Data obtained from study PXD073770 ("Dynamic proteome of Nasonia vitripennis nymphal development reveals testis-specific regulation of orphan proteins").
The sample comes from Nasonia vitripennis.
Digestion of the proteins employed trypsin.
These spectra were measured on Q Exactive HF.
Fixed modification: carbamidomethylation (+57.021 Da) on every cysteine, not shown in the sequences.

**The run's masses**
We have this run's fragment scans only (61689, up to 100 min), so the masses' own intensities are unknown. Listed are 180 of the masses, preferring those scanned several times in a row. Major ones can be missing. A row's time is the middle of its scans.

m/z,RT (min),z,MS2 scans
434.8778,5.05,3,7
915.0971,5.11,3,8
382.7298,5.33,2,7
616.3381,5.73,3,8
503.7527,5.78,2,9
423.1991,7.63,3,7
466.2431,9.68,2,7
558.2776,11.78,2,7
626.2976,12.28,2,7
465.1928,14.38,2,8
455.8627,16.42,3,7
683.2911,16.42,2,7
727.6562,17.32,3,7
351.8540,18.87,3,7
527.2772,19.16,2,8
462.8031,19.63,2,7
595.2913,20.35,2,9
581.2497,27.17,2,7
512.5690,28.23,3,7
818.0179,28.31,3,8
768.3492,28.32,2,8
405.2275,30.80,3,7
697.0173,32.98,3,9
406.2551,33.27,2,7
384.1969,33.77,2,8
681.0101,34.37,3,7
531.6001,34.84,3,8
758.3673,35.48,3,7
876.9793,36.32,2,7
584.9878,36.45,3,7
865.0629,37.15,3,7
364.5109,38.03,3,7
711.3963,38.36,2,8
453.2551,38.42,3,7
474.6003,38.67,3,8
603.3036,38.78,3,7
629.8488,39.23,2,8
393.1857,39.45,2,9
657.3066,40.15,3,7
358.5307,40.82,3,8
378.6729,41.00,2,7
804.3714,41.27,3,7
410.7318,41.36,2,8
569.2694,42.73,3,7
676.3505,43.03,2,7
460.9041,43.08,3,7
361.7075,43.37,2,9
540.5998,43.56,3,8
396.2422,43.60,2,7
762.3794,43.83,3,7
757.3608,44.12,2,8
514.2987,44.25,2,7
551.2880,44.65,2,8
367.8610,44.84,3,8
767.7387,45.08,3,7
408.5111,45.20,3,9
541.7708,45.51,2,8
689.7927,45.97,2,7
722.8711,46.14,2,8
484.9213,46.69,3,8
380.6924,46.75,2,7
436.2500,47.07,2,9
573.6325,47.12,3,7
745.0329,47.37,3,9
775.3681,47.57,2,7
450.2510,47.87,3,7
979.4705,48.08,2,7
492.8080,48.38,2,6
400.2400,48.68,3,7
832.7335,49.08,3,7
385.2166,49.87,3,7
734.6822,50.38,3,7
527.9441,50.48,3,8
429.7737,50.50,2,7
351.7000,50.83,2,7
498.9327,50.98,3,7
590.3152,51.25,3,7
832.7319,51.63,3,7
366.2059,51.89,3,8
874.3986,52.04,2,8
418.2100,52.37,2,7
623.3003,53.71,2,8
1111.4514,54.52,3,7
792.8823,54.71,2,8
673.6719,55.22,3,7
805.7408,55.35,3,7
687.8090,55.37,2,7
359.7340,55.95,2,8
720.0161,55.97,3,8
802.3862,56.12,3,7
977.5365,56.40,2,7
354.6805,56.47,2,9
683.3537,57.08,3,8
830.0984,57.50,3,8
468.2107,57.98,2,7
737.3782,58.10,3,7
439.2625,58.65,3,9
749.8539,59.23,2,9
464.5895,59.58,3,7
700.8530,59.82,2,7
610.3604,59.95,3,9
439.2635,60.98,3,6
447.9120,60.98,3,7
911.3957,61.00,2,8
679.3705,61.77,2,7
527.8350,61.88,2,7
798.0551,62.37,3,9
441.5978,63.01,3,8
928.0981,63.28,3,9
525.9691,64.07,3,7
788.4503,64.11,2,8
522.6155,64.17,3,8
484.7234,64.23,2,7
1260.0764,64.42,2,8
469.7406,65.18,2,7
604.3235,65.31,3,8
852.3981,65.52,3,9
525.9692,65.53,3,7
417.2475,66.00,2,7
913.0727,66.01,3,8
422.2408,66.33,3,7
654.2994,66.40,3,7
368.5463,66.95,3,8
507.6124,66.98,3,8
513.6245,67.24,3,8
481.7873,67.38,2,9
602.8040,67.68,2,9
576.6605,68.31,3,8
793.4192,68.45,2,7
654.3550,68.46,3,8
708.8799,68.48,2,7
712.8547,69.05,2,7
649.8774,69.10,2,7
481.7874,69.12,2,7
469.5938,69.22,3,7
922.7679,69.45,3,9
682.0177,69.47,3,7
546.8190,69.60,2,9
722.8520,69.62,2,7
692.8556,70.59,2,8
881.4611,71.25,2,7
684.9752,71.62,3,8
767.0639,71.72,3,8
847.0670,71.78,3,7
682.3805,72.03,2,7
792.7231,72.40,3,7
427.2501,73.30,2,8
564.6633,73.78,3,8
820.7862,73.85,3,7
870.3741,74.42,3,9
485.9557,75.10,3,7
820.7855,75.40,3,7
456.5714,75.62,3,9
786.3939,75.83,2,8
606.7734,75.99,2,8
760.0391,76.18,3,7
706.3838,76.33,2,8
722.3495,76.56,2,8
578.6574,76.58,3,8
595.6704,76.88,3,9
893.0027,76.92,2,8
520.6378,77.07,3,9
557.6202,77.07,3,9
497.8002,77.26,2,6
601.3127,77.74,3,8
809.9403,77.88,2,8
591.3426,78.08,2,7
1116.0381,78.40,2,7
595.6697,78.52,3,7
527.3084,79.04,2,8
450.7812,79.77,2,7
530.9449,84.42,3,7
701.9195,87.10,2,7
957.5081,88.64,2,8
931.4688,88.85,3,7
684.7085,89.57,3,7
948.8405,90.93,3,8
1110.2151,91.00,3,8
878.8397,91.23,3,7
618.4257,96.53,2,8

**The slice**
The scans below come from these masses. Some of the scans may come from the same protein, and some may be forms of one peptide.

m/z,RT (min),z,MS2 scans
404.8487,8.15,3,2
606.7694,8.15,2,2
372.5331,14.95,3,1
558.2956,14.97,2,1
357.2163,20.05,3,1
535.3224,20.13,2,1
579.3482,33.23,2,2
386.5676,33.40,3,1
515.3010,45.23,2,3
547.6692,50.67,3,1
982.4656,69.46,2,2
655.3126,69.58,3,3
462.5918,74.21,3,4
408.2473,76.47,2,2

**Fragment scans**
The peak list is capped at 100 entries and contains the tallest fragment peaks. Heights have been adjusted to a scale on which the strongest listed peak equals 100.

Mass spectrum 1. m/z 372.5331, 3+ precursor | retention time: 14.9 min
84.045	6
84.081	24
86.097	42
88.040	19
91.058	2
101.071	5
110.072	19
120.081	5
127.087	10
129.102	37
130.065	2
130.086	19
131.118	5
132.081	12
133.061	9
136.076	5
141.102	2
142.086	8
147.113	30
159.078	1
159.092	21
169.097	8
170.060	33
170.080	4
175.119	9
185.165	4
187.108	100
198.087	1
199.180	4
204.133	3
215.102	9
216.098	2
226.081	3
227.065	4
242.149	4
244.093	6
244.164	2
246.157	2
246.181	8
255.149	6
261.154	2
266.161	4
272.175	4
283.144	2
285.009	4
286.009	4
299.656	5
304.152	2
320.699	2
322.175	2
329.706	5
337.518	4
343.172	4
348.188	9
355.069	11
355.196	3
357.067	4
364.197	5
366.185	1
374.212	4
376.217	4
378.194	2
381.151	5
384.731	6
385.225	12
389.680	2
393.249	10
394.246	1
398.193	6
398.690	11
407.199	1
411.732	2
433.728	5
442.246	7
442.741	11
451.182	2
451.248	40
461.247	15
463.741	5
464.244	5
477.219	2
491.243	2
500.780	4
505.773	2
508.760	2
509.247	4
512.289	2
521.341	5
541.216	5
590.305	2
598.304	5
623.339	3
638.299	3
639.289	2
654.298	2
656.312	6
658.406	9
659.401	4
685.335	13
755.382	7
Annotated peaks: {"imm(Q-NH3)": 84.045, "imm(K-NH3)": 84.081, "a(1)": 88.040, "imm(Q)": 101.071, "imm(H)": 110.072, "imm(F)": 120.081, "y(1)-H2O": 129.102, "y(1)-NH3": 130.086, "y(1)": 147.113, "a(2)": 187.108, "b(2)": 215.102, "y(2)": 246.181, "y(5)++": 329.706, "int DQH": 381.151, "y(6)-NH3++": 385.225, "y(3)": 393.249, "y(7)-H2O++": 442.246, "y(7)++": 451.248, "y(8)++": 500.780, "int DQHK": 509.247, "y(4)": 521.341, "y(5)": 658.406}
Interpretation: DVDQHKFVK
Certainty: confident, 99%
From: 40S ribosomal protein S19a (100113728, A0A7M7G3M2)
Probable co-eluting peptide: WLQSHSQAR/3 at m/z 371.52, with y(1) 175.119, y(2) 246.157, y(3) 374.212, y(4) 461.247, y(5) 598.304, y(6) 685.335

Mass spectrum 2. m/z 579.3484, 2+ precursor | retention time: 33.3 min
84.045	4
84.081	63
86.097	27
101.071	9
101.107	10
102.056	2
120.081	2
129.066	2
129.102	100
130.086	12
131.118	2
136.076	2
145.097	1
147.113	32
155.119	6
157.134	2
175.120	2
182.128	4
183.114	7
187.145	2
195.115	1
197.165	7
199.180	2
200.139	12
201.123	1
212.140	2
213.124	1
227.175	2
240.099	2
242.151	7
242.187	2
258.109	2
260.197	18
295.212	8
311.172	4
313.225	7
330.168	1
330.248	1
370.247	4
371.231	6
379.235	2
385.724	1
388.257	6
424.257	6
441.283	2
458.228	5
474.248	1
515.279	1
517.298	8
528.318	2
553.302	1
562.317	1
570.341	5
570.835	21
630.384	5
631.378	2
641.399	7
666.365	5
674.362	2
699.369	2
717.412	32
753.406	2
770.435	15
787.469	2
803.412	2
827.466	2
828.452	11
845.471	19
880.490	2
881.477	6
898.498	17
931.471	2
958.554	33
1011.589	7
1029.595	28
Annotated peaks: {"imm(E-H2O)": 84.045, "imm(K-NH3)": 84.081, "imm(L/I)": 86.097, "imm(Q)": 101.071, "a(1)": 101.107, "imm(E)": 102.056, "y(1)-H2O": 129.102, "y(1)-NH3": 130.086, "y(1)": 147.113, "b(2)-H2O": 182.128, "b(2)-NH3": 183.114, "b(2)": 200.139, "int SL": 201.123, "int EQ-H2O": 240.099, "int LQ": 242.151, "y(2)-H2O": 242.187, "int EQ": 258.109, "y(2)": 260.197, "b(3)-H2O": 295.212, "b(3)": 313.225, "int SLE": 330.168, "y(3)-H2O": 370.247, "y(3)-NH3": 371.231, "b(7)++": 385.724, "y(3)": 388.257, "b(4)-NH3": 424.257, "b(4)": 441.283, "int QSLE": 458.228, "y(4)": 517.298, "b(5)": 528.318, "p-H2O++": 570.341, "p-NH3++": 570.835, "y(5)": 630.384, "b(6)": 641.399, "y(6)": 717.412, "b(7)-NH3": 753.406, "b(7)": 770.435, "y(7)-H2O": 827.466, "y(7)-NH3": 828.452, "y(7)": 845.471, "b(8)-H2O": 880.490, "b(8)-NH3": 881.477, "b(8)": 898.498, "y(8)": 958.554, "b(9)": 1011.589, "y(9)": 1029.595}
Interpretation: KALQSLEQLK
Certainty: confident, 99%
From: 40S ribosomal protein S19a (100113728, A0A7M7G3M2)

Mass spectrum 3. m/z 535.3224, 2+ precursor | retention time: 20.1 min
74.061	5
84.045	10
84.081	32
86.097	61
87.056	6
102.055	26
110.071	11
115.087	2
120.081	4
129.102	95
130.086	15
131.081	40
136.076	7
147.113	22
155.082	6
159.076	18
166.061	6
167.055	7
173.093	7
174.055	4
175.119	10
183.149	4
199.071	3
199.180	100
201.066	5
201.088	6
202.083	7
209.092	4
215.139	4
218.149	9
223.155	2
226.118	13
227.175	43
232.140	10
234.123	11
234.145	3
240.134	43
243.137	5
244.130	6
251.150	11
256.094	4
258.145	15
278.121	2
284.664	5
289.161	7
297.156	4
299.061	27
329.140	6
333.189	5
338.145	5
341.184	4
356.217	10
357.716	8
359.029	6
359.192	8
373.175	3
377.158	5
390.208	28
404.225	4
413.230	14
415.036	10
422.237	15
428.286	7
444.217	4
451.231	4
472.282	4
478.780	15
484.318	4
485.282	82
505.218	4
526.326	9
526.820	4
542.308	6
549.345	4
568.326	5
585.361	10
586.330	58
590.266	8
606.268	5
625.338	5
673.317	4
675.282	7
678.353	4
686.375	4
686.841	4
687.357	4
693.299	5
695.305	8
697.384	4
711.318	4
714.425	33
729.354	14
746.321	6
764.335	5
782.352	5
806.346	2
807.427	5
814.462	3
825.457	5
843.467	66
Annotated peaks: {"imm(T)": 74.061, "imm(E-H2O)": 84.045, "imm(K-NH3)": 84.081, "imm(L/I)": 86.097, "imm(E)": 102.055, "y(1)": 175.119, "a(2)": 199.180, "b(2)": 227.175, "y(2)": 232.140, "int EK-H2O": 240.134, "int EK": 258.145, "y(6)-H2O++": 284.664, "y(3)": 289.161, "int EKT-H2O": 341.184, "b(3)": 356.217, "y(7)++": 357.716, "int EKT": 359.192, "y(8)-H2O++": 413.230, "y(8)++": 422.237, "y(9)++": 478.780, "b(4)": 484.318, "y(5)": 485.282, "b(5)": 585.361, "y(6)": 586.330, "y(7)": 714.425, "y(8)-H2O": 825.457, "y(8)": 843.467}
Interpretation: LIEKTPVGGR
Certainty: confident, 99%
From: 40S ribosomal protein S19a (100113728, A0A7M7G3M2)

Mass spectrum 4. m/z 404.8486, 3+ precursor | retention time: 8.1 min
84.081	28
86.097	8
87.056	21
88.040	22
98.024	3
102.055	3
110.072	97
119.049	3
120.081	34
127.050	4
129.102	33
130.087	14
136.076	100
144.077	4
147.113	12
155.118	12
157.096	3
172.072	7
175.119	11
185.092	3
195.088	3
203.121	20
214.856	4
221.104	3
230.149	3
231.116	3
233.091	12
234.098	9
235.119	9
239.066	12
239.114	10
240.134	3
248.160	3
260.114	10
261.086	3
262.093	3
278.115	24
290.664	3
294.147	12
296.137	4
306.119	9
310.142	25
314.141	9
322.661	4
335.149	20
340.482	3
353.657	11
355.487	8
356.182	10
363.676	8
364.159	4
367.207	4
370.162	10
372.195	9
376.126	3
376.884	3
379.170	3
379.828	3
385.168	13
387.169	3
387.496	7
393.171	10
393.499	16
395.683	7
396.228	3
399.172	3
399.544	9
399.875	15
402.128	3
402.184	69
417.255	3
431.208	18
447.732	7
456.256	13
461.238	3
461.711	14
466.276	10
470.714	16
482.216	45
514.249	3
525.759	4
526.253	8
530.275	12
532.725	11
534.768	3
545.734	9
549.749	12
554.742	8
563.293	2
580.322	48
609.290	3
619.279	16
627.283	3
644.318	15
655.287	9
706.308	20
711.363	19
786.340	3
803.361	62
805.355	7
Annotated peaks: {"a(1)": 87.056, "imm(H)": 110.072, "imm(F)": 120.081, "a(2)": 144.077, "b(2)": 172.072, "y(1)": 175.119, "int GTH": 296.137, "y(4)++": 310.142, "y(2)": 335.149, "y(5)++": 353.657, "p-NH3+++": 399.172, "y(6)++": 402.184, "y(7)-H2O++": 461.711, "y(7)++": 470.714, "y(3)": 482.216, "y(9)++": 549.749, "y(4)": 619.279, "y(5)": 706.308, "y(6)-NH3": 786.340, "y(6)": 803.361}
Interpretation: NGTHPSHFCR
Certainty: confident, 99%
From: 40S ribosomal protein S19a (100113728, A0A7M7G3M2)

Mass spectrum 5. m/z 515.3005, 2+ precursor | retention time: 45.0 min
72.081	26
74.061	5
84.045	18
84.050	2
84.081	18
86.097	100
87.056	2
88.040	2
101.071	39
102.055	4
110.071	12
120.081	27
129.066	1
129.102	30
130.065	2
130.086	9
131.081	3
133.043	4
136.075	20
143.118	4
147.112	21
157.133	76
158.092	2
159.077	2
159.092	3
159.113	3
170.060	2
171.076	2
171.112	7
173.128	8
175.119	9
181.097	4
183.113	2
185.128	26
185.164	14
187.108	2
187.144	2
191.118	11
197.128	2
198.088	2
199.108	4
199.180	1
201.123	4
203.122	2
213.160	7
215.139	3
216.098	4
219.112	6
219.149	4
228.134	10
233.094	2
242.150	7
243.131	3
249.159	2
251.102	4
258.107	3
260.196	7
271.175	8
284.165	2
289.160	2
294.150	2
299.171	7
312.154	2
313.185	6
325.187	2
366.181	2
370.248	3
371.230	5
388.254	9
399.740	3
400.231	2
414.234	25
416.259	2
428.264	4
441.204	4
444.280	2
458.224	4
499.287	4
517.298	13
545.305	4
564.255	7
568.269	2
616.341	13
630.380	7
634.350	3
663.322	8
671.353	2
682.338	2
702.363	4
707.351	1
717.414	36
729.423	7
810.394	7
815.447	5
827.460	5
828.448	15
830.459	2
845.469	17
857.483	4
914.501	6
Compared with scan 2, the neutral mass is about 128.10 Da lighter. Recurring here: that scan's y(1), y(2), y(3), y(4), y(5), y(6) and y(7). Shifted by that mass: that scan's b(3) to 185.128 (b(2) here), b(4) to 313.185 (b(3) here).
Annotated peaks: {"imm(E-H2O)": 84.045, "imm(K-NH3)": 84.081, "imm(L/I)": 86.097, "imm(Q)": 101.071, "imm(E)": 102.055, "y(1)-H2O": 129.102, "y(1)-NH3": 130.086, "y(1)": 147.112, "a(2)": 157.133, "int SL-CO": 173.128, "int SL-H2O": 183.113, "b(2)": 185.128, "int QS-H2O": 198.088, "int SL": 201.123, "int LE-CO": 215.139, "int QS": 216.098, "int LQ": 242.150, "int LE": 243.131, "int EQ": 258.107, "y(2)": 260.196, "b(3)": 313.185, "y(3)-NH3": 371.230, "y(3)": 388.254, "y(7)-H2O++": 414.234, "int QSLE": 458.224, "y(4)-H2O": 499.287, "y(4)": 517.298, "y(5)": 630.380, "y(6)": 717.414, "y(7)-H2O": 827.460, "y(7)-NH3": 828.448, "y(7)": 845.469}
Interpretation: ALQSLEQLK
Certainty: confident, 99%
From: 40S ribosomal protein S19a (100113728, A0A7M7G3M2)
Probable co-eluting peptide: LGGAIAEQLR/2 at m/z 514.30, with b(2) 171.112, y(1) 175.119, b(3) 228.134, b(4) 299.171, y(3) 416.259, y(4) 545.305, y(5) 616.341, y(6) 729.423, y(8) 857.483, y(9) 914.501

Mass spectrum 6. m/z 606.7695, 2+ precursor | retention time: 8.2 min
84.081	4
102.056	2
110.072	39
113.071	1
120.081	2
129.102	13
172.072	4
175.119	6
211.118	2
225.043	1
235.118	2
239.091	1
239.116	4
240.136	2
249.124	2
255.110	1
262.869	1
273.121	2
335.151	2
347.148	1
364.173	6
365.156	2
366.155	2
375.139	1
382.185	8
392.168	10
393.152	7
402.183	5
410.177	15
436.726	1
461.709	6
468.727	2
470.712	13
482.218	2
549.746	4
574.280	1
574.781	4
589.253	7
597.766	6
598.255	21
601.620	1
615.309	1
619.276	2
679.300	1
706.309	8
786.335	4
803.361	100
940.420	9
The same neutral mass as scan 4, at another charge and at about the same time. The peaks in common include that scan's y(2), y(3), y(4), y(5), y(6), y(6)++, y(7)++ and y(9)++.
Annotated peaks: {"imm(H)": 110.072, "imm(F)": 120.081, "b(2)": 172.072, "y(1)": 175.119, "int TH-CO": 211.118, "int HP": 235.118, "int TH": 239.116, "b(3)-H2O": 255.110, "b(3)": 273.121, "y(2)": 335.151, "a(4)": 382.185, "b(4)-H2O": 392.168, "b(4)-NH3": 393.152, "y(6)++": 402.183, "b(4)": 410.177, "y(7)-H2O++": 461.709, "y(7)++": 470.712, "y(3)": 482.218, "y(9)++": 549.746, "p-H2O++": 597.766, "p-NH3++": 598.255, "y(4)": 619.276, "y(5)": 706.309, "y(6)-NH3": 786.335, "y(6)": 803.361, "y(7)": 940.420}
Interpretation: NGTHPSHFCR
Certainty: confident, 99%
From: 40S ribosomal protein S19a (100113728, A0A7M7G3M2)

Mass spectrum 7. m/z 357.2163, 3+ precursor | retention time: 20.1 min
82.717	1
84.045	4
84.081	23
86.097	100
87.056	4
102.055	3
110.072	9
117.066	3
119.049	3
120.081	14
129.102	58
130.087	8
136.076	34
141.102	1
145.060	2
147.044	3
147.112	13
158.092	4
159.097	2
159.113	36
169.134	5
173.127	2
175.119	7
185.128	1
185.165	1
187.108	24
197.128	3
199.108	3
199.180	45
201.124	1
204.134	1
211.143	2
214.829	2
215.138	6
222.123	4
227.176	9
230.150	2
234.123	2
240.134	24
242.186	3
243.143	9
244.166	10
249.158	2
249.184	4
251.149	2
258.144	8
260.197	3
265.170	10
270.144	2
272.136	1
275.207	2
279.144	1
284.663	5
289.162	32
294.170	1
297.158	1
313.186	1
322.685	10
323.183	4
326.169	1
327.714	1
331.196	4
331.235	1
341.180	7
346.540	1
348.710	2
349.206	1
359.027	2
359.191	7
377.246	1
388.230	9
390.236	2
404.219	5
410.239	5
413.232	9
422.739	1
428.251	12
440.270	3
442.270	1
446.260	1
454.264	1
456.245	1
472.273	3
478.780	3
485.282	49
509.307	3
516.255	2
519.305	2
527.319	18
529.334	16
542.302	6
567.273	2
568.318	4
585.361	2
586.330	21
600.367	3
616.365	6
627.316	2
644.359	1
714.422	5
Same neutral mass as scan 3, at another charge and at about the same time. The peaks in common include scan 3's b(2), b(5), y(1), y(3), y(5), y(6), y(7) and y(9)++.
Annotated peaks: {"imm(E-H2O)": 84.045, "imm(K-NH3)": 84.081, "imm(L/I)": 86.097, "imm(E)": 102.055, "y(1)-NH3": 158.092, "y(1)": 175.119, "a(2)": 199.180, "b(2)": 227.176, "y(5)++": 243.143, "y(3)-NH3": 272.136, "y(6)-H2O++": 284.663, "y(3)": 289.162, "int EKT-H2O": 341.180, "y(7)-H2O++": 348.710, "y(7)-NH3++": 349.206, "int EKT": 359.191, "y(4)": 388.230, "y(8)-H2O++": 413.232, "int EKTP": 456.245, "int IEKT": 472.273, "y(9)++": 478.780, "y(5)": 485.282, "y(6)-H2O": 568.318, "b(5)": 585.361, "y(6)": 586.330, "y(7)": 714.422}
Interpretation: LIEKTPVGGR
Certainty: confident, 99%
From: 40S ribosomal protein S19a (100113728, A0A7M7G3M2)

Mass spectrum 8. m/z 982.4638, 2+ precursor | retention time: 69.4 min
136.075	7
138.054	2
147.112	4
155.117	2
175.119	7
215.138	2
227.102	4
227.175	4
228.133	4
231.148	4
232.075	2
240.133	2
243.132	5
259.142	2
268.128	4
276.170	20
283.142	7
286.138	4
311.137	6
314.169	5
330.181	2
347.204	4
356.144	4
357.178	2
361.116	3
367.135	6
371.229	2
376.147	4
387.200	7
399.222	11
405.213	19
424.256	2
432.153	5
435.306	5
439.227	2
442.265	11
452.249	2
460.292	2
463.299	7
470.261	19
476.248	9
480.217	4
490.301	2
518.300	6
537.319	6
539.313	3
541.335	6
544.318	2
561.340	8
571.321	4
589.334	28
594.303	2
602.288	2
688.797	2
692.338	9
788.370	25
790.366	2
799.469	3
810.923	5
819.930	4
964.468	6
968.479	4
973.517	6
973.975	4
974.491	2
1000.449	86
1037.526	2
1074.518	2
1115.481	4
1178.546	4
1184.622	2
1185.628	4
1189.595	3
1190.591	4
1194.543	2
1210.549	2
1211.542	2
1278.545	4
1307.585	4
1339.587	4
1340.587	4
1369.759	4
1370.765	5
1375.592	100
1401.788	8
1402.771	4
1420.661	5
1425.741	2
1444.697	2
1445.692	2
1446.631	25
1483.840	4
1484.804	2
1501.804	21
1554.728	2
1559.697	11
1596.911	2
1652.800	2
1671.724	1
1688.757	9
Annotated peaks: {"imm(Y)": 136.075, "y(1)": 175.119, "int EL-CO": 215.138, "int EL": 243.132, "b(2)-NH3": 259.142, "b(2)": 276.170, "int ELA": 314.169, "int KEL": 371.229, "int PYD": 376.147, "b(3)-H2O": 387.200, "b(3)": 405.213, "y(3)": 439.227, "int KELA": 442.265, "a(4)": 490.301, "b(4)": 518.300, "a(5)": 561.340, "b(5)-H2O": 571.321, "b(5)": 589.334, "y(4)": 602.288, "y(5)": 788.370, "b(8)": 964.468, "y(7)": 1000.449, "y(8)": 1115.481, "y(9)": 1278.545, "y(10)": 1375.592, "y(11)": 1446.631, "y(12)": 1559.697, "b(13)-NH3": 1671.724, "b(13)": 1688.757}
Interpretation: FKELAPYDPDWYYTR
Certainty: confident, 99%
From: 40S ribosomal protein S19a (100113728, A0A7M7G3M2)

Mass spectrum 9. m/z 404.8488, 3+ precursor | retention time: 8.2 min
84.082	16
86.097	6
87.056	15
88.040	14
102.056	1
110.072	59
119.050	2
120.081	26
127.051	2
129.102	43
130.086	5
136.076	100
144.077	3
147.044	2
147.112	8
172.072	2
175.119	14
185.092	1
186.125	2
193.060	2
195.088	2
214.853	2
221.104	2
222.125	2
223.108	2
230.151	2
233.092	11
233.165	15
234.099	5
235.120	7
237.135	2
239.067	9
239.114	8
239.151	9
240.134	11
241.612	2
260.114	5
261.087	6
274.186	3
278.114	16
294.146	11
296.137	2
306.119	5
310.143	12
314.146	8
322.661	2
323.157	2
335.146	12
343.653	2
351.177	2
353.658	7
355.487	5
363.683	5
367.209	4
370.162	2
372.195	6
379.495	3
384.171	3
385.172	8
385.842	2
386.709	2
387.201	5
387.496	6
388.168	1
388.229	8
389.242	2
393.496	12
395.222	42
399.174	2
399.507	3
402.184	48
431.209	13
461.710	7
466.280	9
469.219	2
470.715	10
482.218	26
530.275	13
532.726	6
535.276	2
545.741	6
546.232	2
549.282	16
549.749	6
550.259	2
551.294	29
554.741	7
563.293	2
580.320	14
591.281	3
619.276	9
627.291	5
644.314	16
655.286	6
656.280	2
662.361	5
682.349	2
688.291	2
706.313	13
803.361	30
The same neutral mass as scan 6, at another charge and at about the same time. The peaks in common include scan 6's y(2), y(3), y(4), y(5), y(6), y(6)++, y(7)++ and y(9)++.
Annotated peaks: {"a(1)": 87.056, "imm(H)": 110.072, "imm(F)": 120.081, "a(2)": 144.077, "b(2)": 172.072, "y(1)": 175.119, "y(3)++": 241.612, "int GTH": 296.137, "y(4)++": 310.143, "y(7)+++": 314.146, "y(2)": 335.146, "y(5)++": 353.658, "p-NH3+++": 399.174, "p-NH3+++ 13C": 399.507, "y(6)++": 402.184, "y(7)-H2O++": 461.710, "int PSHF": 469.219, "y(7)++": 470.715, "y(3)": 482.218, "y(9)++": 549.749, "y(4)": 619.276, "y(5)": 706.313, "y(6)": 803.361}
Interpretation: NGTHPSHFCR
Certainty: confident, 99%
From: 40S ribosomal protein S19a (100113728, A0A7M7G3M2)

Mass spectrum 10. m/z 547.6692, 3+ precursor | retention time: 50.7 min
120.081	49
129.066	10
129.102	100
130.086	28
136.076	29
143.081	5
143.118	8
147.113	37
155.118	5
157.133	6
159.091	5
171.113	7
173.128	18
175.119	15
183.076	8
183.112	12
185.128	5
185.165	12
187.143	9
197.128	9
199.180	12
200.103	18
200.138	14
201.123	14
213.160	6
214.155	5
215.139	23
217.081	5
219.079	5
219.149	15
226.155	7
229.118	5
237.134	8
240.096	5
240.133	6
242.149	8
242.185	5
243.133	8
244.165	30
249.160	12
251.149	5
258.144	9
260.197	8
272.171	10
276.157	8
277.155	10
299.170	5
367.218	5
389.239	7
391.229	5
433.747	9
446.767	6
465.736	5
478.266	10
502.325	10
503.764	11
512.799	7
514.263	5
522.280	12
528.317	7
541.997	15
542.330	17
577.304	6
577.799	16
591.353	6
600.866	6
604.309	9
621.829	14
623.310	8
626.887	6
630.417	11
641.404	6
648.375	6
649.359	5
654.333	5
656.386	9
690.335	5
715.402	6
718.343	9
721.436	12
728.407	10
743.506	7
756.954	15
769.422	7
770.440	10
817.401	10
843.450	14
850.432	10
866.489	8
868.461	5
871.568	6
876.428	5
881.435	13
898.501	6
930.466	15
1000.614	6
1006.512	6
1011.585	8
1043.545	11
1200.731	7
Relative to scan 2, this peptide measures about 483.30 Da heavier. Recurring here: that scan's b(2), b(5), b(6), b(7), b(8), b(9) and y(1). Shifted by that mass: that scan's y(2) to 743.506 (y(6) here), y(3) to 871.568 (y(7) here), y(4) to 1000.614 (y(8) here), y(6) to 1200.731 (y(10) here).
Annotated peaks: {"y(1)-H2O": 129.102, "y(1)-NH3": 130.086, "y(1)": 147.113, "b(2)-NH3": 183.112, "b(2)": 200.138, "y(2)-H2O": 258.144, "y(2)": 276.157, "y(3)": 389.239, "y(4)": 502.325, "b(5)": 528.317, "p-NH3+++": 541.997, "p-NH3+++ 13C": 542.330, "y(10)++": 600.866, "b(11)++": 626.887, "y(5)": 630.417, "b(6)": 641.404, "y(11)-NH3++": 656.386, "y(12)++": 721.436, "y(6)": 743.506, "y(13)++": 756.954, "b(7)": 770.440, "y(7)": 871.568, "b(8)": 898.501, "y(8)": 1000.614, "b(9)": 1011.585, "y(10)": 1200.731}
Interpretation: KALQSLEQLKLIEK
Certainty: confident, 99%
From: 40S ribosomal protein S19a (100113728, A0A7M7G3M2)

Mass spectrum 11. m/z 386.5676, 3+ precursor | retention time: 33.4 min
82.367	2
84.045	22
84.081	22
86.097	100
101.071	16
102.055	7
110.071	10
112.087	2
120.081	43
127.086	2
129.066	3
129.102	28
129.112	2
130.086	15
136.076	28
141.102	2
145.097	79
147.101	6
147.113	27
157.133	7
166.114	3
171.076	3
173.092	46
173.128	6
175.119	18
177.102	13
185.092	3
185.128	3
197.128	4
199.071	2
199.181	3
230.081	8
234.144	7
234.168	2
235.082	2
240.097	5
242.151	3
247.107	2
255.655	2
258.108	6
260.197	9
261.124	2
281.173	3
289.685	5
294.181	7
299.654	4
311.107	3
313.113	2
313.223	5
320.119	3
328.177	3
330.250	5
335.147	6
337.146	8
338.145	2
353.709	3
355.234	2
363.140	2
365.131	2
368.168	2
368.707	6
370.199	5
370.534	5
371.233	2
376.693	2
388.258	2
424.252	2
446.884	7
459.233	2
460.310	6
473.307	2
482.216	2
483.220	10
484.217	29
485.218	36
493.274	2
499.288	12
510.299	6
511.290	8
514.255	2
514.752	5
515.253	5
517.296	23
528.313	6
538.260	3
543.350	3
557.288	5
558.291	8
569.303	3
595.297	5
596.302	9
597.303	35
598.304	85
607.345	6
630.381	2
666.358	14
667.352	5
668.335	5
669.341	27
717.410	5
The same neutral mass as scan 2, in a different charge state and at about the same time. Shared peaks include that scan's b(3), b(5), y(1), y(2), y(3), y(4), y(5) and y(6).
Annotated peaks: {"imm(E-H2O)": 84.045, "imm(K-NH3)": 84.081, "imm(L/I)": 86.097, "imm(Q)": 101.071, "imm(E)": 102.055, "y(1)-H2O": 129.102, "y(1)-NH3": 130.086, "y(1)": 147.113, "b(5)-H2O++": 255.655, "y(2)": 260.197, "b(3)": 313.223, "y(3)": 388.258, "b(4)-NH3": 424.252, "y(4)-H2O": 499.288, "b(5)-H2O": 510.299, "b(5)-NH3": 511.290, "y(4)": 517.296, "b(5)": 528.313, "y(5)": 630.381, "y(6)": 717.410}
Interpretation: KALQSLEQLK
Certainty: confident, 99%
From: 40S ribosomal protein S19a (100113728, A0A7M7G3M2)

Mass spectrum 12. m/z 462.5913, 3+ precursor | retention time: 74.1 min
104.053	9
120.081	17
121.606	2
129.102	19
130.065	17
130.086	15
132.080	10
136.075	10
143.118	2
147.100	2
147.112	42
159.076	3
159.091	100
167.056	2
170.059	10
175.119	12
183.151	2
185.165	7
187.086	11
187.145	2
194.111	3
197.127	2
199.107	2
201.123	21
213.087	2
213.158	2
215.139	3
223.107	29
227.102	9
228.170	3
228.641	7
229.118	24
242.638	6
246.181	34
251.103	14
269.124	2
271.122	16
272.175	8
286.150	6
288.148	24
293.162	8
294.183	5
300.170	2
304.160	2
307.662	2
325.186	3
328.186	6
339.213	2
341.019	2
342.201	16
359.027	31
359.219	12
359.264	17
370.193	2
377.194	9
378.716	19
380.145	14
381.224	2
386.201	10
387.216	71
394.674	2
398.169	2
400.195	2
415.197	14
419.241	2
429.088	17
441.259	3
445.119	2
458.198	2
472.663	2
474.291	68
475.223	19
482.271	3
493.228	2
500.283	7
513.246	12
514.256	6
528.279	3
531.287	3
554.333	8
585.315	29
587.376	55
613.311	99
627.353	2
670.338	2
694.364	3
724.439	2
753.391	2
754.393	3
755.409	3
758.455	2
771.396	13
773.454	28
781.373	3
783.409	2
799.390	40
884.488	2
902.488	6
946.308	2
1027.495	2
Annotated peaks: {"imm(M)": 104.053, "y(1)-H2O": 129.102, "y(1)-NH3": 130.086, "y(1)": 147.112, "imm(W)": 159.091, "int IV-CO": 185.165, "b(3)++": 194.111, "int VP": 197.127, "int PE-CO": 199.107, "int ID-CO": 201.123, "int IV": 213.158, "int PE": 227.102, "y(2)-H2O": 228.170, "y(4)-H2O++": 228.641, "int ID": 229.118, "b(4)++": 242.638, "y(2)": 246.181, "b(2)-NH3": 271.122, "int WI-CO": 272.175, "b(2)": 288.148, "int WI": 300.170, "int DIV": 328.186, "int IDI": 342.201, "a(3)": 359.219, "y(3)": 359.264, "b(3)-NH3": 370.193, "y(6)-NH3++": 378.716, "b(3)": 387.216, "b(6)++": 400.195, "int WID": 415.197, "y(4)": 474.291, "int RVPE": 482.271, "y(8)++": 500.283, "b(8)++": 514.256, "int WIDI": 528.279, "a(5)": 585.315, "y(5)": 587.376, "b(5)": 613.311, "a(6)": 771.396, "y(6)": 773.454, "b(6)-H2O": 781.373, "b(6)": 799.390, "y(7)-H2O": 884.488, "y(7)": 902.488, "b(8)": 1027.495}
Interpretation: MRVPEWIDIVK
Certainty: confident, 99%
From: 40S ribosomal protein S19a (100113728, A0A7M7G3M2)

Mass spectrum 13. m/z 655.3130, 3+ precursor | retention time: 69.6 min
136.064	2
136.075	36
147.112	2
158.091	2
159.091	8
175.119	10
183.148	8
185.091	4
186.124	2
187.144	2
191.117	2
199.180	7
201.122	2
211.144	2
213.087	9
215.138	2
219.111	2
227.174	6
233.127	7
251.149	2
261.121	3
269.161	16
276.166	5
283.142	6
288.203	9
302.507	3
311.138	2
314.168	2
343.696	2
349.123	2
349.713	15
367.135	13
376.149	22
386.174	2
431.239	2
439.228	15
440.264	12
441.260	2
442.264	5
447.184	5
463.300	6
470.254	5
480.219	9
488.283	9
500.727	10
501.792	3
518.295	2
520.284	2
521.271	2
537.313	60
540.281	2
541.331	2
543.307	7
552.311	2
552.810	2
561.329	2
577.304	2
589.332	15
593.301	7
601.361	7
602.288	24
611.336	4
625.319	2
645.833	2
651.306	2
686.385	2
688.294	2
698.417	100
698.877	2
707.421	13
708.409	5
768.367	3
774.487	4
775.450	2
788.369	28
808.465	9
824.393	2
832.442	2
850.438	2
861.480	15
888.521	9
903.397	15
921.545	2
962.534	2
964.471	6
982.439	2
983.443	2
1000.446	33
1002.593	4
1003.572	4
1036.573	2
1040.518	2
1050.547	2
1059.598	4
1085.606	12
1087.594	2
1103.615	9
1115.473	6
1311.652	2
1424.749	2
Same neutral mass as scan 8, in a different charge state and at about the same time. The peaks in common include scan 8's b(5), b(8), y(1), y(3), y(4), y(5), y(7) and y(8).
Annotated peaks: {"imm(Y)": 136.075, "y(1)-NH3": 158.091, "imm(W)": 159.091, "y(1)": 175.119, "b(2)": 276.166, "int ELA": 314.168, "b(6)++": 343.696, "int PYD": 376.149, "y(5)-NH3++": 386.174, "y(3)": 439.228, "int KELA": 442.264, "int APYD": 447.184, "y(7)++": 500.727, "b(4)": 518.295, "b(5)": 589.332, "y(4)": 602.288, "b(6)": 686.385, "y(10)++": 688.294, "y(5)": 788.369, "y(6)": 903.397, "b(8)": 964.471, "y(7)-H2O": 982.439, "y(7)-H2O 13C": 983.443, "y(7)": 1000.446, "y(8)": 1115.473}
Interpretation: FKELAPYDPDWYYTR
Certainty: confident, 99%
From: 40S ribosomal protein S19a (100113728, A0A7M7G3M2)
Probable co-eluting peptide: DNHLLGKFDLTGIPPAPR/3 at m/z 654.36, with b(3) 367.135, b(4) 480.219, y(5) 537.313, b(5) 593.301, y(7) 707.421, y(8) 808.465, y(9) 921.545, y(10) 1036.573, b(13) 1424.749

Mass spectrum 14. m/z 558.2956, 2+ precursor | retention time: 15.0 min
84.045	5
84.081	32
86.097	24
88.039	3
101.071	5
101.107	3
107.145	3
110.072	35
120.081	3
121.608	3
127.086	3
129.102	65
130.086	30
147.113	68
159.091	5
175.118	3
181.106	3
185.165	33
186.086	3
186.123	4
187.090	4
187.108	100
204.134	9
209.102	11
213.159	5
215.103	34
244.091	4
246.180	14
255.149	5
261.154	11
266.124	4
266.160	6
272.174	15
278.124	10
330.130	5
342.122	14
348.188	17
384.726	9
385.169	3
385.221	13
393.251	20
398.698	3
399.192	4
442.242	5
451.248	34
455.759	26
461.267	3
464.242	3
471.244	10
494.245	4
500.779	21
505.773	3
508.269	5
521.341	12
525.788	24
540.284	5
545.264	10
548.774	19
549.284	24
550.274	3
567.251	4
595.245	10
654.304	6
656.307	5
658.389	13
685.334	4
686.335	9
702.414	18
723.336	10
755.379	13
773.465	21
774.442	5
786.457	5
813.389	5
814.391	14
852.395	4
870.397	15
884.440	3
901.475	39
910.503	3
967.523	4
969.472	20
Same neutral mass as scan 1, at another charge and at about the same time. Shared peaks include scan 1's b(2), y(1), y(2), y(3), y(4), y(7)++ and y(8)++.
Annotated peaks: {"imm(Q-NH3)": 84.045, "imm(K-NH3)": 84.081, "a(1)": 88.039, "imm(Q)": 101.071, "imm(K)": 101.107, "imm(H)": 110.072, "imm(F)": 120.081, "y(1)-H2O": 129.102, "y(1)-NH3": 130.086, "y(1)": 147.113, "a(2)": 187.108, "b(2)": 215.103, "int DQ": 244.091, "y(2)": 246.180, "int QH": 266.124, "int HK": 266.160, "b(3)": 330.130, "y(6)-NH3++": 385.221, "y(3)": 393.251, "y(7)-H2O++": 442.242, "y(7)++": 451.248, "y(8)++": 500.779, "y(4)": 521.341, "p-H2O++": 549.284, "a(5)": 567.251, "b(5)": 595.245, "y(5)": 658.389, "b(6)": 723.336, "y(6)": 786.457, "b(7)-H2O": 852.395, "b(7)": 870.397, "y(7)-NH3": 884.440, "y(7)": 901.475, "b(8)": 969.472}
Interpretation: DVDQHKFVK
Certainty: confident, 99%
From: 40S ribosomal protein S19a (100113728, A0A7M7G3M2)

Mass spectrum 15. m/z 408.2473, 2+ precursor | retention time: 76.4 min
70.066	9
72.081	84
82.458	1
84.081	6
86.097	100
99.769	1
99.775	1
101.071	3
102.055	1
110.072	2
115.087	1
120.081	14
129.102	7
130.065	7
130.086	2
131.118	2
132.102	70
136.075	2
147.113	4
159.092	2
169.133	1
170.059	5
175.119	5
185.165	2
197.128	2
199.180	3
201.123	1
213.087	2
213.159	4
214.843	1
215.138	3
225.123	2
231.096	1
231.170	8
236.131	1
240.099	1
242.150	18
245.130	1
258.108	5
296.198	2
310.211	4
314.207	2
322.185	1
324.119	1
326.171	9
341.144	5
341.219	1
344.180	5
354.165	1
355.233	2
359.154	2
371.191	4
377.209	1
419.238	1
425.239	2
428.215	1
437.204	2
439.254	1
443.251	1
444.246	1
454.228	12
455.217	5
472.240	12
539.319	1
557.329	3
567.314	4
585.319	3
Annotated peaks: {"imm(V)": 72.081, "imm(L/I)": 86.097, "imm(Q)": 101.071, "imm(E)": 102.055, "y(1)": 132.102, "int TL-H2O": 197.128, "int ET-H2O": 213.087, "y(2)-H2O": 213.159, "int TL": 215.138, "b(2)-NH3": 225.123, "int ET": 231.096, "y(2)": 231.170, "int QE-H2O": 240.099, "b(2)": 242.150, "int QE": 258.108, "int TLV-H2O": 296.198, "int TLV": 314.207, "int ETL-H2O": 326.171, "int QET-H2O": 341.144, "int ETL": 344.180, "b(3)-NH3": 354.165, "int QET": 359.154, "b(3)": 371.191, "int ETLV": 443.251, "a(4)": 444.246, "b(4)-H2O": 454.228, "b(4)-NH3": 455.217, "b(4)": 472.240, "a(5)": 557.329, "b(5)-H2O": 567.314, "b(5)": 585.319}
Interpretation: LQETLVL
Certainty: confident, 98%
From: 40S ribosomal protein S19a (100113728, A0A7M7G3M2)

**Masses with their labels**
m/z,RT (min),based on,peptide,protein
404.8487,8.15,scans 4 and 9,NGTHPSHFCR,40S ribosomal protein S19a (A0A7M7G3M2)
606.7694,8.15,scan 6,NGTHPSHFCR,40S ribosomal protein S19a (A0A7M7G3M2)
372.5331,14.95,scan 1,DVDQHKFVK,40S ribosomal protein S19a (A0A7M7G3M2)
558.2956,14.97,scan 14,DVDQHKFVK,40S ribosomal protein S19a (A0A7M7G3M2)
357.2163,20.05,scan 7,LIEKTPVGGR,40S ribosomal protein S19a (A0A7M7G3M2)
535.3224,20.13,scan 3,LIEKTPVGGR,40S ribosomal protein S19a (A0A7M7G3M2)
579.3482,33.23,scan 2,KALQSLEQLK,40S ribosomal protein S19a (A0A7M7G3M2)
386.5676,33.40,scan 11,KALQSLEQLK,40S ribosomal protein S19a (A0A7M7G3M2)
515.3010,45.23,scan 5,ALQSLEQLK,40S ribosomal protein S19a (A0A7M7G3M2)
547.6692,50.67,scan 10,KALQSLEQLKLIEK,40S ribosomal protein S19a (A0A7M7G3M2)
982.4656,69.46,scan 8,FKELAPYDPDWYYTR,40S ribosomal protein S19a (A0A7M7G3M2)
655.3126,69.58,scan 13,FKELAPYDPDWYYTR,40S ribosomal protein S19a (A0A7M7G3M2)
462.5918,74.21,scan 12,MRVPEWIDIVK,40S ribosomal protein S19a (A0A7M7G3M2)
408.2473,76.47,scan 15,LQETLVL,40S ribosomal protein S19a (A0A7M7G3M2)

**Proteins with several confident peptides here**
- Scans 1, 2, 3, 4, 5, 6, 7, 8, 9, 10, 11, 12, 13, 14 and 15: 9 peptides of 40S ribosomal protein S19a (100113728, A0A7M7G3M2). These scans cover residues 8-16, 28-38, 42-56, 85-94, 102-121 and 148-154 of its 154 residues.